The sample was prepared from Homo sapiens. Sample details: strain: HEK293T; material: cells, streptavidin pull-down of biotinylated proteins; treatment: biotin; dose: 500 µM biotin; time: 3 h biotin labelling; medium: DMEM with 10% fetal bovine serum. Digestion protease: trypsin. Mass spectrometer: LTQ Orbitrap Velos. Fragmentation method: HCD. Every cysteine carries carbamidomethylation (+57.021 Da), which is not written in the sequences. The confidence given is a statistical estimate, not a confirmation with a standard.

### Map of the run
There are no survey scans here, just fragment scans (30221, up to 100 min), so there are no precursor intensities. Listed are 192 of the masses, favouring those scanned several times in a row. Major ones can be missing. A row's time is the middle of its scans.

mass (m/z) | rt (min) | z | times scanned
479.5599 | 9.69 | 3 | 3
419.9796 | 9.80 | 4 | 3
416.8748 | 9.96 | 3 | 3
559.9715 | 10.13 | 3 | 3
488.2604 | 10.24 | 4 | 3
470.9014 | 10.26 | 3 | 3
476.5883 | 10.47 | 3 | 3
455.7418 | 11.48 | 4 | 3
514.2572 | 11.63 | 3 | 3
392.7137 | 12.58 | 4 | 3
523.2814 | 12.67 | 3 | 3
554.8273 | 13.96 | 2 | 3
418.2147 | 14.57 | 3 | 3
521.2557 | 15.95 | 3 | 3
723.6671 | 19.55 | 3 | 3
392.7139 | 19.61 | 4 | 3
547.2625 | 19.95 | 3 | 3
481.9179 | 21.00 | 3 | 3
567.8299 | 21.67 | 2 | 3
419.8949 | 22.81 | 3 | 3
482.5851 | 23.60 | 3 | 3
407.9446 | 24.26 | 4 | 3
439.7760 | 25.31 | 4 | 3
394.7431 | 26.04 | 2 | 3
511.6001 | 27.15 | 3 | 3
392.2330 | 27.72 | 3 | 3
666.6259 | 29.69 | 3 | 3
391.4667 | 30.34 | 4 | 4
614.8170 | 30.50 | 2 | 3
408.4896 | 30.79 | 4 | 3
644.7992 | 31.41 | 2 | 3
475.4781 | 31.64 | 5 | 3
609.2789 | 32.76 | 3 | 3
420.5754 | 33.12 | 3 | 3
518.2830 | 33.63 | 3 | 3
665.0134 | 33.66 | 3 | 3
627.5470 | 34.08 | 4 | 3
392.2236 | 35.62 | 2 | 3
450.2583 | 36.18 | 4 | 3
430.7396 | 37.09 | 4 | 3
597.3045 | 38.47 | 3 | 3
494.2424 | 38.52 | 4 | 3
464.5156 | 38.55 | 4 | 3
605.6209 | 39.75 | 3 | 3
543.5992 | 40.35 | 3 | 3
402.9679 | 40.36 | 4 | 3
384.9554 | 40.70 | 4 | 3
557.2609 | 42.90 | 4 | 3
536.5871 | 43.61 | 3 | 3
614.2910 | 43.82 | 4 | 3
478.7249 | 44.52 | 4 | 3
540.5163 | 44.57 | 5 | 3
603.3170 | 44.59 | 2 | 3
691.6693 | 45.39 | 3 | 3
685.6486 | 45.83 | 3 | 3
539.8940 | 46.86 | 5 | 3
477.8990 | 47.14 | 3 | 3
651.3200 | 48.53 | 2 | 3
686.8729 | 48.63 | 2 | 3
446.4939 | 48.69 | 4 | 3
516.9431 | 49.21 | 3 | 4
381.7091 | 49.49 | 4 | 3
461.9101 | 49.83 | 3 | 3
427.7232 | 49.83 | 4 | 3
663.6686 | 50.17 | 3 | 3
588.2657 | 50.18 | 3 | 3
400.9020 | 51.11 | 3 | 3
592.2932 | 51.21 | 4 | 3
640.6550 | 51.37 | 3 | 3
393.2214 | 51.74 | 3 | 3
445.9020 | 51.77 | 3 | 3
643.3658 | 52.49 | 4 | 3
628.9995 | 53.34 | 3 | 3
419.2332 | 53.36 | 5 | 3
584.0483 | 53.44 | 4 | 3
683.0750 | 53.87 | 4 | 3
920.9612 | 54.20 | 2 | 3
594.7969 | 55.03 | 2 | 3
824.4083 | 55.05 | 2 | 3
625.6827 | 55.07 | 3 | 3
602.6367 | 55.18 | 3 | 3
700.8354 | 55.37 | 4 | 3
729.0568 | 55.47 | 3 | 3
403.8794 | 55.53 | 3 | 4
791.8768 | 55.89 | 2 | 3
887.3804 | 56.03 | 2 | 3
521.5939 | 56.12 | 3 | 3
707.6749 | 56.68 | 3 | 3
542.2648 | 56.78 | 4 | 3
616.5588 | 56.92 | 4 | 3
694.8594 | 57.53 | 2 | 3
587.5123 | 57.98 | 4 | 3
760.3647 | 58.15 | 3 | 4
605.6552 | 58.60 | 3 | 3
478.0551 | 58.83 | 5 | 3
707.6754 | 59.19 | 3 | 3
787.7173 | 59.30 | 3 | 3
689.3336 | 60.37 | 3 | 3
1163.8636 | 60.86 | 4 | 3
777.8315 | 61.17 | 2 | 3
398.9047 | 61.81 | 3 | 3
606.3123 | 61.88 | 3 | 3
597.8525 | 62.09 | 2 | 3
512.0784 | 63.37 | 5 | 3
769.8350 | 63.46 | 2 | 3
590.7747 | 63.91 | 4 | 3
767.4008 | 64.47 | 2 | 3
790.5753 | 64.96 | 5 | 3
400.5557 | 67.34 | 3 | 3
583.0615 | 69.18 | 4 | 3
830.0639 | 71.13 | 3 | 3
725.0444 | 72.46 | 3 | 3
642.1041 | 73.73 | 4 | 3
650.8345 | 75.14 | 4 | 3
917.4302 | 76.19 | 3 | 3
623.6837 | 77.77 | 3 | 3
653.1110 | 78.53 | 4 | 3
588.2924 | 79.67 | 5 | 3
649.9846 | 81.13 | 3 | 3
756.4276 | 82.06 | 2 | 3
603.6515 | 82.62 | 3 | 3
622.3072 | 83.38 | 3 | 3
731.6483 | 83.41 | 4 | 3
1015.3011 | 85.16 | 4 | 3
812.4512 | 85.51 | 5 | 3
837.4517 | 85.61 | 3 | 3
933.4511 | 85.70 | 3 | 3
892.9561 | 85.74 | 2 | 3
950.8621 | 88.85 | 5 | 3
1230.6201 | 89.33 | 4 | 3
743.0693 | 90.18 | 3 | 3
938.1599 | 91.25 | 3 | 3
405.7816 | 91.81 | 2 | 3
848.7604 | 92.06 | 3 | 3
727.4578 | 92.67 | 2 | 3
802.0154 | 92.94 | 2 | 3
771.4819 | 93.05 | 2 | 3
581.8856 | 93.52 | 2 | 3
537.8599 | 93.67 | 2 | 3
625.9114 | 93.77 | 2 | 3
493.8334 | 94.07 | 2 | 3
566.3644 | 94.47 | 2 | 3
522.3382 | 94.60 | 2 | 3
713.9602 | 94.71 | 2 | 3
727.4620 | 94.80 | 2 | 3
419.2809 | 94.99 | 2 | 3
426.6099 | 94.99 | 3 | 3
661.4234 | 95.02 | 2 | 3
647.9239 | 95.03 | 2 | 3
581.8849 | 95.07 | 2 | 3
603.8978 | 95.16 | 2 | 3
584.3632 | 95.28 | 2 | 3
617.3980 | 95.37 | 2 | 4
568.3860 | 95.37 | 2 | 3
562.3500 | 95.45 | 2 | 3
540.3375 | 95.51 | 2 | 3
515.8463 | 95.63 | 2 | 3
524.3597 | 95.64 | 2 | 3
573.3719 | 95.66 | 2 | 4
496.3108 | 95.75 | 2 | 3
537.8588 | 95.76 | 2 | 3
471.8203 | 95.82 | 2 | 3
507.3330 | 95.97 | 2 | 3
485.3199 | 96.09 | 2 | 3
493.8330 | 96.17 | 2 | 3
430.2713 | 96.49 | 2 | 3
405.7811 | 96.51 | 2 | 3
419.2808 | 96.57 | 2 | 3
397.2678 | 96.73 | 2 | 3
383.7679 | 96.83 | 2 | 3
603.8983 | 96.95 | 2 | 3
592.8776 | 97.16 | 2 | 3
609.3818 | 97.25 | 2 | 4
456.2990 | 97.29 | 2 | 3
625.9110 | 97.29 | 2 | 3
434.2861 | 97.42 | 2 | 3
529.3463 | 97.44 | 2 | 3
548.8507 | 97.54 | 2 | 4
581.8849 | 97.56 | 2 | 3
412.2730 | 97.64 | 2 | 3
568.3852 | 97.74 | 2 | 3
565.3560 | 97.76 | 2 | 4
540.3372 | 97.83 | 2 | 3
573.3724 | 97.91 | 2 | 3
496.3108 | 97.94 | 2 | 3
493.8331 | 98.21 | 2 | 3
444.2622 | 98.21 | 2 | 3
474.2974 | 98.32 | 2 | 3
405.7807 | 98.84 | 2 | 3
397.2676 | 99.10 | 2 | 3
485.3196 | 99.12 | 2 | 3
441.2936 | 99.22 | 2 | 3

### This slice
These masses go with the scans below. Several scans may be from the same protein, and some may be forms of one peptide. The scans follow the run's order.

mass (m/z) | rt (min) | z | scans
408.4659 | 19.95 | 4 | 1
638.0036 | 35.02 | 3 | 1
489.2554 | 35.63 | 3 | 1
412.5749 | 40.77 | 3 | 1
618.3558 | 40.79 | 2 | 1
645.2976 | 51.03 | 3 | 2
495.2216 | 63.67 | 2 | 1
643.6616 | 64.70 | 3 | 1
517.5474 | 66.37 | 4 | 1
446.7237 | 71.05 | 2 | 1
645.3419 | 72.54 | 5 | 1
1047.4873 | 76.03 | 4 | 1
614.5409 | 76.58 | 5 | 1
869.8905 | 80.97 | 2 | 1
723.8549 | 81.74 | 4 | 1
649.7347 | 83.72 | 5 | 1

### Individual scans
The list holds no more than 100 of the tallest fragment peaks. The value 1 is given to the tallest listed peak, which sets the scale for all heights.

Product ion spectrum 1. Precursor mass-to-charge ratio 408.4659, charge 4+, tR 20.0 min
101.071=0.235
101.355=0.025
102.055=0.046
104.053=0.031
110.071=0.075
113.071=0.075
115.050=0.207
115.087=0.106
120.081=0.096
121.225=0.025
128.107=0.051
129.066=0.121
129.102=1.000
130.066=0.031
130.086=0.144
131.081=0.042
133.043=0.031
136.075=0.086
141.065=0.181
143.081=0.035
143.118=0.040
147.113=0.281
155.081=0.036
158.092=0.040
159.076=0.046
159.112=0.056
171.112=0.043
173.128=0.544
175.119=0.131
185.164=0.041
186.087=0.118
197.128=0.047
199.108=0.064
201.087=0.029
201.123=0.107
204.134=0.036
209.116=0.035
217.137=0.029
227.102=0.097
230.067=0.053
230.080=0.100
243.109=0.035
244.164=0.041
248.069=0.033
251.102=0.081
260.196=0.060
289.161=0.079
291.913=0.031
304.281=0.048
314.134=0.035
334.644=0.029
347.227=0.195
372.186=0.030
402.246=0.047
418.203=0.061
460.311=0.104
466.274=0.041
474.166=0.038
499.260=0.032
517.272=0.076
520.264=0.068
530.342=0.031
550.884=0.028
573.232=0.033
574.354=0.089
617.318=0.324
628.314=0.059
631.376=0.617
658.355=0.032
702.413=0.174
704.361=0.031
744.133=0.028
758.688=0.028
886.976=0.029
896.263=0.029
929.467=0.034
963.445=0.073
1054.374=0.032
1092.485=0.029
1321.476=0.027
Best candidate: TVIKPESCVPCGKR
Confidence: 0.85
Other possibilities: another sequence or form (0.15)
Marked peaks:
y1 175.12
y4 520.26
y5 617.32
y8 963.45
y9 1092.49
b2 201.12
y1-17 158.09
a2 173.13
imm E 102.06
imm C(cam) 133.04

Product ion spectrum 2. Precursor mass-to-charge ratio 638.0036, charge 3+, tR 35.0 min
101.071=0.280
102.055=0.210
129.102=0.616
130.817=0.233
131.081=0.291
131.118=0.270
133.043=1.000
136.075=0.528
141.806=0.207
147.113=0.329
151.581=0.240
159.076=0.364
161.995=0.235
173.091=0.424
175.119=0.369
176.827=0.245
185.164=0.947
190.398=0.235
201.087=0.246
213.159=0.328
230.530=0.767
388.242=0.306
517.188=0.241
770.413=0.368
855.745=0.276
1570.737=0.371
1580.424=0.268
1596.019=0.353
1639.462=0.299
Best candidate: unassigned

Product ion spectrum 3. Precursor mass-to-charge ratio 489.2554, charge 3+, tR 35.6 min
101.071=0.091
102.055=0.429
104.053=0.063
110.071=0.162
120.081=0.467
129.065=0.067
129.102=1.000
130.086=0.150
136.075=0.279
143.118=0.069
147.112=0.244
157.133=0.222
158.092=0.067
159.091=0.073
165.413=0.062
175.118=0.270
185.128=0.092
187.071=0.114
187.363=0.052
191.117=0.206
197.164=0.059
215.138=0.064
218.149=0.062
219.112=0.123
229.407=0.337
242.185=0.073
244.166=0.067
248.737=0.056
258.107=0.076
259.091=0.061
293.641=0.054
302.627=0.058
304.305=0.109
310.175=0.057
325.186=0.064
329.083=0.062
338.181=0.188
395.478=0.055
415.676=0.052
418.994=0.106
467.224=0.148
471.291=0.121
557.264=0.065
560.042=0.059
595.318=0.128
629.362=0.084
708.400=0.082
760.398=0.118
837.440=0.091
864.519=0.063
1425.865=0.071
Best candidate: EEELKELKEYR
Confidence: 0.99
Other possibilities: none found
Marked peaks:
y1 175.12
y2 338.18
y3 467.22
y4 595.32
y5 708.40
y6 837.44
b2 259.09
y1-17 158.09
a1 102.06
imm Y 136.08

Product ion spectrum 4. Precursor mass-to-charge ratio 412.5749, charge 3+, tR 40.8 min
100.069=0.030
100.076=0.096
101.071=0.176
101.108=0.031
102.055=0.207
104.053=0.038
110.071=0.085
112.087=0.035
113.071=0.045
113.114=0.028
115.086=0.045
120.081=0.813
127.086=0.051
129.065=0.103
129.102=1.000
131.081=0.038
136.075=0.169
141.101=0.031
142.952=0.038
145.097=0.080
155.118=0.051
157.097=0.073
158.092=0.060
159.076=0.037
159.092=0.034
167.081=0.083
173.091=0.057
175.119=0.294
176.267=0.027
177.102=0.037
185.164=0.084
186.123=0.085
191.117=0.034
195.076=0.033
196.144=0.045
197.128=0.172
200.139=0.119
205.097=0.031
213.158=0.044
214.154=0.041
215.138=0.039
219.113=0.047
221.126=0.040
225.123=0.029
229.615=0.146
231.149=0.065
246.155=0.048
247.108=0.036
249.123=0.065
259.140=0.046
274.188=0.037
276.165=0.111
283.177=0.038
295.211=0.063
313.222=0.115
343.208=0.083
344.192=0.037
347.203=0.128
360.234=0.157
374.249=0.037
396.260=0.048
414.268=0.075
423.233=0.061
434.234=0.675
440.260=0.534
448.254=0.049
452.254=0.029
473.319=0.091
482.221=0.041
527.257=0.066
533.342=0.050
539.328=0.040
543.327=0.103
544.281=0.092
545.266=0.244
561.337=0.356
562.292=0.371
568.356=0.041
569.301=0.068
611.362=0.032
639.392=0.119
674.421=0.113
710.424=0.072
Best candidate: KAITFLQSATR
Confidence: 0.99
Other possibilities: none found
Marked peaks:
y1 175.12
y2 276.17
y3 347.20
y4 434.23
y5 562.29
b2 200.14
b3 313.22
b4 414.27
b5 561.34
b6 674.42
y1-17 158.09
y2-17 259.14
y5-18 544.28
y5-17 545.27
b3-18 295.21
b4-18 396.26
b5-18 543.33
a1 101.11
a5 533.34
internal SA-28 131.08
internal SA 159.08
internal IT-18 197.13
internal IT 215.14
internal TF-28 221.13
internal TF 249.12
imm Q 101.07
imm R-17 112.09
imm F 120.08
Further peaks fit a co-eluting peptide: ATGKGFVEFAAKPPAR [z=4] - b2 173.09, y2 246.16, y3 343.21, y4 440.26, y5 568.36, y6 639.39, y7 710.42

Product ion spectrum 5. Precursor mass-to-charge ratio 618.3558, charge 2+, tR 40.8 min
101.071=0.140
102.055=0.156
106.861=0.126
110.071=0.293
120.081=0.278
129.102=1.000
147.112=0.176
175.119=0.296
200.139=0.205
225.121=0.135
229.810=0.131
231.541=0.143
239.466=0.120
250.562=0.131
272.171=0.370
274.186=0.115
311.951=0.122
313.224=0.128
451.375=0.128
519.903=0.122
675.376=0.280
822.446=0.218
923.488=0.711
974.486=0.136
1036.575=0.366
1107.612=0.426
Same neutral mass as scan 4, in a different charge state and at about the same time. The peaks in common include scan 4's b2, b3 and y1.
Best candidate: KAITFLQSATR
Confidence: 0.99
Other possibilities: none found
Marked peaks:
y1 175.12
y6 675.38
y7 822.45
y8 923.49
y9 1036.58
y10 1107.61
b2 200.14
b3 313.22
b5-18^2 272.17
imm Q 101.07
imm F 120.08

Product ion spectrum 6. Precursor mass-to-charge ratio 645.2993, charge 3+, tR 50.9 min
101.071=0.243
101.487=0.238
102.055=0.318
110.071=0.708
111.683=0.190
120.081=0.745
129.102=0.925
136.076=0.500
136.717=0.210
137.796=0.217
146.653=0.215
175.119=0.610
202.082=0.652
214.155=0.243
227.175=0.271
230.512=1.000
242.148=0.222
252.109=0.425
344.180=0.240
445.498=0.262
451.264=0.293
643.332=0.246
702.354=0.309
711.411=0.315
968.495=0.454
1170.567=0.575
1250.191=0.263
Best candidate: NHNNKDENPCFLYLR
Confidence: 0.80
Other possibilities: another sequence or form (0.20)
Marked peaks:
y1 175.12
y3 451.26
y5 711.41
y7 968.50
b2 252.11
imm E 102.06
imm H 110.07
imm F 120.08
imm Y 136.08

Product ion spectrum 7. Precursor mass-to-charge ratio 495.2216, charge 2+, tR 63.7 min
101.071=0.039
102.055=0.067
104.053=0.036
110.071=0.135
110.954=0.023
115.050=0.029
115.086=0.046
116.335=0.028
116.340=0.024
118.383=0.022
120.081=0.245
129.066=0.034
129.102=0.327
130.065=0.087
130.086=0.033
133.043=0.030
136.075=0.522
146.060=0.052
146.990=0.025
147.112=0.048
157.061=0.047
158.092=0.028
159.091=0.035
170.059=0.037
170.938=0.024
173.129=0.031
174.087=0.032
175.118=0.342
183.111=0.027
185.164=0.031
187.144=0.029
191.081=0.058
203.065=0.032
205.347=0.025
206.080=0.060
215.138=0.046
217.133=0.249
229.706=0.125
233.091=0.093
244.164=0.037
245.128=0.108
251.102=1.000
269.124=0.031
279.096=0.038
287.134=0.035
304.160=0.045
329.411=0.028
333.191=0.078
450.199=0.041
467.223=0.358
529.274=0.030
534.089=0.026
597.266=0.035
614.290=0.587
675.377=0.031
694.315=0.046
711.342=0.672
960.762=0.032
Best candidate: DYPFYER
Confidence: 0.99
Other possibilities: none found
Marked peaks:
y1 175.12
y2 304.16
y3 467.22
y4 614.29
y5 711.34
b2 279.10
y1-17 158.09
y2-17 287.13
y3-17 450.20
y4-17 597.27
y5-17 694.32
a2 251.10
internal PF-28 217.13
internal PF 245.13
imm E 102.06
imm F 120.08
imm Y 136.08

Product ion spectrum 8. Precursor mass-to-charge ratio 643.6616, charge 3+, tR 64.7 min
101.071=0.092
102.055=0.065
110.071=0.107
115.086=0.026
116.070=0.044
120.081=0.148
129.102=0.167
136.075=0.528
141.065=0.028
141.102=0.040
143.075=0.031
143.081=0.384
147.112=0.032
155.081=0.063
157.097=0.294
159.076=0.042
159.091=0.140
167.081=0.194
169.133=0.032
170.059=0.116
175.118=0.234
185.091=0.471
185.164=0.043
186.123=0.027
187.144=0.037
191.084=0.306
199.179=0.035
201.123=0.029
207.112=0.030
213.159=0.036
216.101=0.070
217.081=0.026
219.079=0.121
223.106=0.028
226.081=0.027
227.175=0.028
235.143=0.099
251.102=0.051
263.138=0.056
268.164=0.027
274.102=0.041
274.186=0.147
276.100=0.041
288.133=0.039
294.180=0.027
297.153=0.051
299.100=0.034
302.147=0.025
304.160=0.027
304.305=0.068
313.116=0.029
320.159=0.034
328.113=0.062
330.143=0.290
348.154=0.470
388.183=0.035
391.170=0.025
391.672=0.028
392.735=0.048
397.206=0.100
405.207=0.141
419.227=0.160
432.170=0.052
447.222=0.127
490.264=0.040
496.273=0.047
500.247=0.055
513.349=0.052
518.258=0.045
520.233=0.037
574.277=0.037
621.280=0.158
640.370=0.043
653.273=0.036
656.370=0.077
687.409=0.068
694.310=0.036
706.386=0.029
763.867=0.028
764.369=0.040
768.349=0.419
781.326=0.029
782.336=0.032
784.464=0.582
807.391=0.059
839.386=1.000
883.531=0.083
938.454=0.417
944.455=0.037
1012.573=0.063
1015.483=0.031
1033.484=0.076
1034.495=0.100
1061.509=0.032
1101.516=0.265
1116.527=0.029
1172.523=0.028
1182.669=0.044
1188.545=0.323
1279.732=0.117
Best candidate: SMGTGDTPGLEVPSSPLRK
Confidence: 0.90
Other possibilities: none found
Marked peaks:
y1 147.11
y4 513.35
y6 687.41
y7 784.46
y7^2 392.74
y8 883.53
y9 1012.57
y11 1182.67
y12 1279.73
y12^2 640.37
b2 219.08
b3 276.10
y1-18 129.10
a2 191.08
imm E 102.06

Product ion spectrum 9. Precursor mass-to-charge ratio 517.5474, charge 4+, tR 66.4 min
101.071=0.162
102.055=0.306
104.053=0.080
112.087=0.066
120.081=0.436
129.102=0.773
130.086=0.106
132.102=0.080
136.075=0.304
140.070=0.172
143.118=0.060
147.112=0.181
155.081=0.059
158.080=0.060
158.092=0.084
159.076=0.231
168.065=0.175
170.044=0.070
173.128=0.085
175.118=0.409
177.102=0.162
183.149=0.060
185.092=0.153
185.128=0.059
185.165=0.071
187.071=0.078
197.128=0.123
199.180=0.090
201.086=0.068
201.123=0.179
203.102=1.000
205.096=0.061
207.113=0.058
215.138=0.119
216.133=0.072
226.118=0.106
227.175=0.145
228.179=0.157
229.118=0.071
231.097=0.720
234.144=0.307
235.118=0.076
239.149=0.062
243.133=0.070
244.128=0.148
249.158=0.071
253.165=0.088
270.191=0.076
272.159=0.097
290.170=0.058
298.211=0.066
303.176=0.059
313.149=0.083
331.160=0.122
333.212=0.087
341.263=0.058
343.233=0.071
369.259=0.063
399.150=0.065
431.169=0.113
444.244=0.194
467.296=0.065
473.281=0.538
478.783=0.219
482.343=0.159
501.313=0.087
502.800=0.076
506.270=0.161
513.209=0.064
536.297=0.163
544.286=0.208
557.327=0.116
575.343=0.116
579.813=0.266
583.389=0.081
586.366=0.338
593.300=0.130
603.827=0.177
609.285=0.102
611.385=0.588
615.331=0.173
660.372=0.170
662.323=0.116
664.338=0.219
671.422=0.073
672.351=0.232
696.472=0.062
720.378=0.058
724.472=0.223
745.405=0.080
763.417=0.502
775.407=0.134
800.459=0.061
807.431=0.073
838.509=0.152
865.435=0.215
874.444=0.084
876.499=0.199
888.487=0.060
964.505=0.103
Best candidate: LRVLELNASDERGIQVVR
Confidence: 0.99
Other possibilities: none found
Marked peaks:
y1 175.12
y4 501.31
y6 671.42
y8^2 478.78
y9^2 536.30
y10^2 579.81
y11^2 615.33
y12^2 672.35
b2 270.19
b3 369.26
b4 482.34
b5 611.39
b6 724.47
b7 838.51
y1-17 158.09
y13-17^2 720.38
b2-17 253.17
b16-18^2 888.49
a3 341.26
a5 583.39
a6 696.47
imm Q 101.07
imm E 102.06
imm R-17 112.09

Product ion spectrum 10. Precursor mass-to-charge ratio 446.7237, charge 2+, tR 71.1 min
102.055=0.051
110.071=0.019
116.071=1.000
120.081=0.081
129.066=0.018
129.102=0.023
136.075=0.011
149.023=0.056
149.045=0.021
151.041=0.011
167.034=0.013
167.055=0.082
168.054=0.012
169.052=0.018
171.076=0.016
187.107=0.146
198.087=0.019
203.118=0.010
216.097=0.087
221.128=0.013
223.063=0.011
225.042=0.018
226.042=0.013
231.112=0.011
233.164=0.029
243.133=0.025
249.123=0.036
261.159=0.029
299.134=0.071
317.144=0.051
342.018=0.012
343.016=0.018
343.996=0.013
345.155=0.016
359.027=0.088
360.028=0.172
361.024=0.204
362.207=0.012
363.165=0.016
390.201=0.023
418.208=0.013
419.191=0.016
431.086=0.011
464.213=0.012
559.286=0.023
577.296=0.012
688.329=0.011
Best candidate: TNTFLEAP
Confidence: 0.99
Other possibilities: none found
Marked peaks:
y1 116.07
y2 187.11
b2 216.10
b3 317.14
b4 464.21
b5 577.30
b2-18 198.09
b3-18 299.13
b5-18 559.29
b6-18 688.33
internal TF-28 221.13
internal TF-18 231.11
internal FL-28 233.16
internal LE 243.13
internal TF 249.12
internal FL 261.16
internal NTF-18 345.16
internal TFL 362.21
internal NTF 363.17
internal FLE 390.20
imm E 102.06
imm F 120.08

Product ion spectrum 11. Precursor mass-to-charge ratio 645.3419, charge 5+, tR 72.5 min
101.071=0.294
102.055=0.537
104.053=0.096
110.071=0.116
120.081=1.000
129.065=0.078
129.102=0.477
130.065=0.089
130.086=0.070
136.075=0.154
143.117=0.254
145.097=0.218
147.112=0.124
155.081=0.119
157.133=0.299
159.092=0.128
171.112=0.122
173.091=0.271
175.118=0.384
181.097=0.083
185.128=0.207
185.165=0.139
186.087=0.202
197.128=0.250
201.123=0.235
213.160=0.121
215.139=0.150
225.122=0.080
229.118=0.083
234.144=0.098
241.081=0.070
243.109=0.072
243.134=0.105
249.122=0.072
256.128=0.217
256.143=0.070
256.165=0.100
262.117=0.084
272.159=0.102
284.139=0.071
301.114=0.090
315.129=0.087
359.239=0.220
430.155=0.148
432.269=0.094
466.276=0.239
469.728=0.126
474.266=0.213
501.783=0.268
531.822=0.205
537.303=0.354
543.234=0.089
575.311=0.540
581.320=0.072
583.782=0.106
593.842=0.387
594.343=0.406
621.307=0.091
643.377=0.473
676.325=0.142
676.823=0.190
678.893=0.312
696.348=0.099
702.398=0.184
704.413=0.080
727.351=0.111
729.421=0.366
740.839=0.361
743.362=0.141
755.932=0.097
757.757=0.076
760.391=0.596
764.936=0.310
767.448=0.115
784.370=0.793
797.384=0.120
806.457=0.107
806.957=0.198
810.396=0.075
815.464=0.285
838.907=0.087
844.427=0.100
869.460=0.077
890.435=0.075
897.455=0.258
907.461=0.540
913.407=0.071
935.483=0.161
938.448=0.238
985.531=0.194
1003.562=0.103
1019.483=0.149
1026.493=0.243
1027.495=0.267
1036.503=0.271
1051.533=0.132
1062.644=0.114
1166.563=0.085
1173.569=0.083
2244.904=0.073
Best candidate: ALKHMDGGQIDGQEITATAVLAPWPRPPPR
Confidence: 0.99
Other possibilities: none found
Marked peaks:
y1 175.12
y4 466.28
y8^2 501.78
y9^2 537.30
y10^2 593.84
y11^2 643.38
y12^2 678.89
y13^2 729.42
y14^2 764.94
y15^2 815.46
b2 185.13
b5 581.32
b6 696.35
b8 810.40
b9 938.45
b9^2 469.73
b10 1051.53
b11 1166.56
b11^2 583.78
b13^2 676.33
b14^2 740.84
b15^2 797.38
y6-17 702.40
y8-17 985.53
y14-18^2 755.93
y15-18^2 806.46
y15-17^2 806.96
b4-18 432.27
b16-18^2 838.91
a2 157.13
internal GGQ 243.11
internal TAV 272.16
internal DGQ 301.11
internal GQE 315.13
internal DGQE 430.16
imm Q 101.07
imm E 102.06
imm M 104.05
imm H 110.07
imm W 159.09
y10^2 13C 594.34
b13^2 13C 676.82
Further peaks fit a co-eluting peptide: IQHGSGFGIEFNATDALR [z=3] - y3 359.24, y4 474.27, y5 575.31, b7 727.35, y7 760.39, b8 784.37, b9 897.46, y8 907.46, b10 1026.49, y9 1036.50, b11 1173.57

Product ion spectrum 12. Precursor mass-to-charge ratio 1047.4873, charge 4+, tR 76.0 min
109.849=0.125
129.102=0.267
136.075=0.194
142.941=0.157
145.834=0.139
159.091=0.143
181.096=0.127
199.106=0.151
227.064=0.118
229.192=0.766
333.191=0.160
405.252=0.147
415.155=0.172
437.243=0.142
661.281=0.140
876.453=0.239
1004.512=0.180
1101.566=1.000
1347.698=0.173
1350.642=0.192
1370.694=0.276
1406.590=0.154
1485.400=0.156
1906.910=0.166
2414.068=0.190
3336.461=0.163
Best candidate: YGTELNQGDLKMPTFESEETKDTEAPTAPQNSQLTWK as its M+2 isotope
Confidence: 0.45
Other possibilities: YGTELN[Deamidated]QGDLKMPTFESEETKDTEAPTAPQNSQLTWK as its M+1 isotope (0.10); another sequence or form (0.45)
Marked peaks (top candidate):
y2 333.19
y7 876.45
y8 1004.51
y9 1101.57
y12 1370.69
b12 1350.64
y1-18 129.10
b6-17 661.28
internal PT-18 181.10
internal PT 199.11
internal NQGD 415.16
imm Y 136.08
imm W 159.09

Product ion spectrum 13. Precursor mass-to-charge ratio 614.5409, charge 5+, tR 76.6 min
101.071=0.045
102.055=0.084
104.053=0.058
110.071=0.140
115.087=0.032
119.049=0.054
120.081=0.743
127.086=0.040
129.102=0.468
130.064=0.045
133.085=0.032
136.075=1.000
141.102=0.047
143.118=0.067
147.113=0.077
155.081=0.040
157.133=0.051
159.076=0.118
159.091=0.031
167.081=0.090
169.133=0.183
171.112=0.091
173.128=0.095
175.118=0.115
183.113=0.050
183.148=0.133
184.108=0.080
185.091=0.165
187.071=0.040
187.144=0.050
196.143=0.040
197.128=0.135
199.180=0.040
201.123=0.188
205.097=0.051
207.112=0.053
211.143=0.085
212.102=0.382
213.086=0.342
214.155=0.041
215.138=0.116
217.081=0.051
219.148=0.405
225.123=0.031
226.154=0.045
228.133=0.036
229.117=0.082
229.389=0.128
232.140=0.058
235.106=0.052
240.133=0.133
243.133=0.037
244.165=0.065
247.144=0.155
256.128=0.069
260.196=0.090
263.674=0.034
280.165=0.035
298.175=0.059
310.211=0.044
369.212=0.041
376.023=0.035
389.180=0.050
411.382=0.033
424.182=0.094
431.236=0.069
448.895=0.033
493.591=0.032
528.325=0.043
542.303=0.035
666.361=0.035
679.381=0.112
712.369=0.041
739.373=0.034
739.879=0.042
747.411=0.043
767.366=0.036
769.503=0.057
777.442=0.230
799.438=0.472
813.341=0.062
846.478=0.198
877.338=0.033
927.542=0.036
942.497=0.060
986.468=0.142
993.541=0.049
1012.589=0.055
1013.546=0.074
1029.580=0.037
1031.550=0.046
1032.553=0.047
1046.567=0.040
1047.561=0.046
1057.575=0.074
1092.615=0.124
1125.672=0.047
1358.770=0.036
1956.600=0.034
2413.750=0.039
Best candidate: VFGPTIVAHAVPNPDPVTMLQDIKRQPK
Confidence: 0.90
Other possibilities: none found
Marked peaks:
y1 147.11
y2 244.17
y4 528.33
y6 769.50
y8 1012.59
y9 1125.67
y11^2 679.38
y13^2 777.44
b2 247.14
b11 1092.62
y1-18 129.10
y2-18 226.15
a2 219.15
internal GPT 256.13
internal PVT-18 280.17
internal PVT 298.18
internal GPTI 369.21
internal PNPD 424.18
internal PVTML 542.30
imm Q 101.07
imm M 104.05
imm H 110.07
imm F 120.08

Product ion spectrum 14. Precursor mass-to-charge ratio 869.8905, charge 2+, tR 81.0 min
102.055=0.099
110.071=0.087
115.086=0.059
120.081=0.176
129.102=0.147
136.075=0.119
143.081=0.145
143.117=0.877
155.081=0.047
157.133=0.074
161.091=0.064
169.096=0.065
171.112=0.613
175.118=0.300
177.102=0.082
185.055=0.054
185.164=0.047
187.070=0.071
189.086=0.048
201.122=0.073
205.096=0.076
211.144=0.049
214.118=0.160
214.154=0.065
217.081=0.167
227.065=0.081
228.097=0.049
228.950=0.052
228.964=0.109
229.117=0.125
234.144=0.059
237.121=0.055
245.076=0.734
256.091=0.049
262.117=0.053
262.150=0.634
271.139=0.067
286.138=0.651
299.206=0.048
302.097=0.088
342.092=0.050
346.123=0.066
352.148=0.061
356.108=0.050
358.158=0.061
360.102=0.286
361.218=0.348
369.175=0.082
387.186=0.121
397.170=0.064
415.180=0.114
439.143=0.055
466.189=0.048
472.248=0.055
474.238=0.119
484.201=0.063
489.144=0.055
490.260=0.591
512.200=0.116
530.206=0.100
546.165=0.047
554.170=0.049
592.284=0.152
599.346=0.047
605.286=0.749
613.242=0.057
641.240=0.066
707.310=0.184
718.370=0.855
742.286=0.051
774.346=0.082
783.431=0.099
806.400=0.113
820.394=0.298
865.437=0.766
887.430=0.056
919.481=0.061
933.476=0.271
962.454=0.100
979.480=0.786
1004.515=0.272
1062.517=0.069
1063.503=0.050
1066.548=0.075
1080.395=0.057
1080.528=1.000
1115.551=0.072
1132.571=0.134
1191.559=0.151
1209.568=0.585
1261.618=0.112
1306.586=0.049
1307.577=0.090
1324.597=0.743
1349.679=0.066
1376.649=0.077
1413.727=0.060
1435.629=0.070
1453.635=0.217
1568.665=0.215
Best candidate: GLDEDETNFLDEVSR
Confidence: 0.99
Other possibilities: none found
Marked peaks:
y1 175.12
y2 262.15
y3 361.22
y4 490.26
y5 605.29
y6 718.37
y7 865.44
y8 979.48
y9 1080.53
y10 1209.57
y11 1324.60
y12 1453.64
y13 1568.67
b2 171.11
b3 286.14
b4 415.18
b5 530.21
y4-18 472.25
y8-17 962.45
y9-18 1062.52
y9-17 1063.50
y10-18 1191.56
y11-18 1306.59
y11-17 1307.58
y12-18 1435.63
b4-18 397.17
b5-18 512.20
b6-18 641.24
b7-18 742.29
a2 143.12
a4 387.19
internal LD-28 201.12
internal DE-28 217.08
internal DE-18 227.07
internal LD 229.12
internal DE 245.08
internal NF 262.12
internal DED-18 342.09
internal DET 346.12
internal LDE 358.16
internal DED 360.10
internal DEDE 489.14
imm E 102.06
imm F 120.08

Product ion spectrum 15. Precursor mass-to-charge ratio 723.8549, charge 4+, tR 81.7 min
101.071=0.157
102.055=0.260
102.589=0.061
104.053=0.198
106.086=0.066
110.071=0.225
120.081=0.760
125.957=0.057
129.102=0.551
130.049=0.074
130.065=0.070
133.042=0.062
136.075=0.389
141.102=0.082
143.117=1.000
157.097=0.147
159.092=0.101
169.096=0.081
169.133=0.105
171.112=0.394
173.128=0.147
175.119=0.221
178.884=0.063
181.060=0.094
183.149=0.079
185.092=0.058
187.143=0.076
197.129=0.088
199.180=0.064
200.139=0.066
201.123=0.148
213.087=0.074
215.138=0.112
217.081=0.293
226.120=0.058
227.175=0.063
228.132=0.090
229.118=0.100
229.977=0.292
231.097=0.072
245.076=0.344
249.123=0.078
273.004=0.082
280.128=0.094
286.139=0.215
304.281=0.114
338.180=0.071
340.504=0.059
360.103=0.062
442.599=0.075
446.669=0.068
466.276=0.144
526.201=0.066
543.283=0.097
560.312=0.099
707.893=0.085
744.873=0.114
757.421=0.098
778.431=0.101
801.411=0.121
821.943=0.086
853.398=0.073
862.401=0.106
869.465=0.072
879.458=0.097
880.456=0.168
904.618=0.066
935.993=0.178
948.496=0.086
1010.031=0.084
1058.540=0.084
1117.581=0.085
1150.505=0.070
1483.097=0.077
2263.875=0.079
Best candidate: GLDEDETNFLDEVSRQQELIEKQR as its M+1 isotope
Confidence: 0.70
Other possibilities: GLDEDETN[Deamidated]FLDEVSRQQELIEKQR (0.20)
Marked peaks (top candidate):
y1 175.12
y4 560.31
y11^2 707.89
y12^2 757.42
y13^2 821.94
y14^2 879.46
y15^2 935.99
b2 171.11
b3 286.14
y4-17 543.28
a2 143.12
internal DED 360.10
imm Q 101.07
imm E 102.06
imm F 120.08

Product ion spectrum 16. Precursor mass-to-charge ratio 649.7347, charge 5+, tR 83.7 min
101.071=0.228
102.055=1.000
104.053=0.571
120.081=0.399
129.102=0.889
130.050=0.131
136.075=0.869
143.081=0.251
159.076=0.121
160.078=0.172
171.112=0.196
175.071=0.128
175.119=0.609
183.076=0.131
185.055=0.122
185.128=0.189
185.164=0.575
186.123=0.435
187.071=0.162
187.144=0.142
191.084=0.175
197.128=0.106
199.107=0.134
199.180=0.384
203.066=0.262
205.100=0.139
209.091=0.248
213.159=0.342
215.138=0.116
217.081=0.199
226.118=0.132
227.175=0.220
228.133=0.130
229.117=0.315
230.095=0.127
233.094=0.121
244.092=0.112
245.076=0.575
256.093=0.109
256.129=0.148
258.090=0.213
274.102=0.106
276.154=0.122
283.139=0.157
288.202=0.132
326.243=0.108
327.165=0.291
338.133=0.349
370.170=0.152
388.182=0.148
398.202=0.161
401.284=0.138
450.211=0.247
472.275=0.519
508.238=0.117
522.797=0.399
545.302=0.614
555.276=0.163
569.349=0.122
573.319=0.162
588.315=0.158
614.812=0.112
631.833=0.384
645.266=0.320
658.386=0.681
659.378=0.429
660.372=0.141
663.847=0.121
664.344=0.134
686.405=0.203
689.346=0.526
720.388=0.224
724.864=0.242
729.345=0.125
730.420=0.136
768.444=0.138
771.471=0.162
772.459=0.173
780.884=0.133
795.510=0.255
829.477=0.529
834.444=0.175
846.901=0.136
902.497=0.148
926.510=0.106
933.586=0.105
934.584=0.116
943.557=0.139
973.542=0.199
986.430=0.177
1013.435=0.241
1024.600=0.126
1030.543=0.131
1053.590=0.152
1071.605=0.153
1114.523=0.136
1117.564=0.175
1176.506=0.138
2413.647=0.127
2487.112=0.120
Best candidate: SDGKPCPPFKIVILDEADSMTSAAQAALRR
Confidence: 0.99
Other possibilities: none found
Marked peaks:
y1 175.12
y9^2 472.28
y10^2 522.80
y11^2 588.32
y12^2 631.83
y13^2 689.35
y14^2 724.86
y16^2 846.90
b2 203.07
b4 388.18
b6 645.27
b9 986.43
b10 1114.52
b12^2 663.85
b13^2 720.39
b15^2 834.44
y5-17 569.35
y7-17 768.44
y9-17 926.51
b2-18 185.06
b4-18 370.17
a2 175.07
internal ADS-18 256.09
internal ADS 274.10
internal IVI 326.24
internal DGKP 398.20
imm Q 101.07
imm E 102.06
imm M 104.05
imm F 120.08
b12^2 13C 664.34

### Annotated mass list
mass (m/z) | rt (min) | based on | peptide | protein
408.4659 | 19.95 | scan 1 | TVIKPESCVPCGKR | RACGAP1
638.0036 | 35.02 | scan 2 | unknown | -
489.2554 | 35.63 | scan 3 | EEELKELKEYR | PSME3IP1
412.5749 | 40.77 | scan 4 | KAITFLQSATR | RFC4
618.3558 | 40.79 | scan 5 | KAITFLQSATR | RFC4
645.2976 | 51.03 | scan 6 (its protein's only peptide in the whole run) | NHNNKDENPCFLYLR (uncertain) | PAAT, if the peptide is right (rests on one peptide)
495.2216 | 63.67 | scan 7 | DYPFYER | RBM15
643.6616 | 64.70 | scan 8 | SMGTGDTPGLEVPSSPLRK | ZC3HC1
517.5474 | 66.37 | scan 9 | LRVLELNASDERGIQVVR | RFC4
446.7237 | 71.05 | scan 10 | TNTFLEAP | PSME3IP1
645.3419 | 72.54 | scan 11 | ALKHMDGGQIDGQEITATAVLAPWPRPPPR | RNPS1
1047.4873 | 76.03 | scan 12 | YGTELNQGDLKMPTFESEETKDTEAPTAPQNSQLTWK as its M+2 isotope (only a guess) | STRN3, if the peptide is right
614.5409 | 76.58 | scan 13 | VFGPTIVAHAVPNPDPVTMLQDIKRQPK | RACGAP1
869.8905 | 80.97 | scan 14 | GLDEDETNFLDEVSR | PSME3IP1
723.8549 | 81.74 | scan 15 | GLDEDETNFLDEVSRQQELIEKQR as its M+1 isotope (uncertain) | PSME3IP1
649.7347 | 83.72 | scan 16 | SDGKPCPPFKIVILDEADSMTSAAQAALRR | RFC4

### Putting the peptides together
- Scans 1 and 13: 2 peptides of Rac GTPase-activating protein 1 (RACGAP1, Q9H0H5). These scans cover residues 293-306 and 499-526 of its 632 residues.
- Scans 3, 10, 14 and 15: 4 peptides of PSME3-interacting protein (PSME3IP1, Q9GZU8). These scans cover residues 81-104, 106-116 and 247-254 of its 254 residues.
- Scans 4, 5, 9 and 16: 3 peptides of Replication factor C subunit 4 (RFC4, P35249). These scans cover residues 103-120, 136-165 and 240-250 of its 363 residues.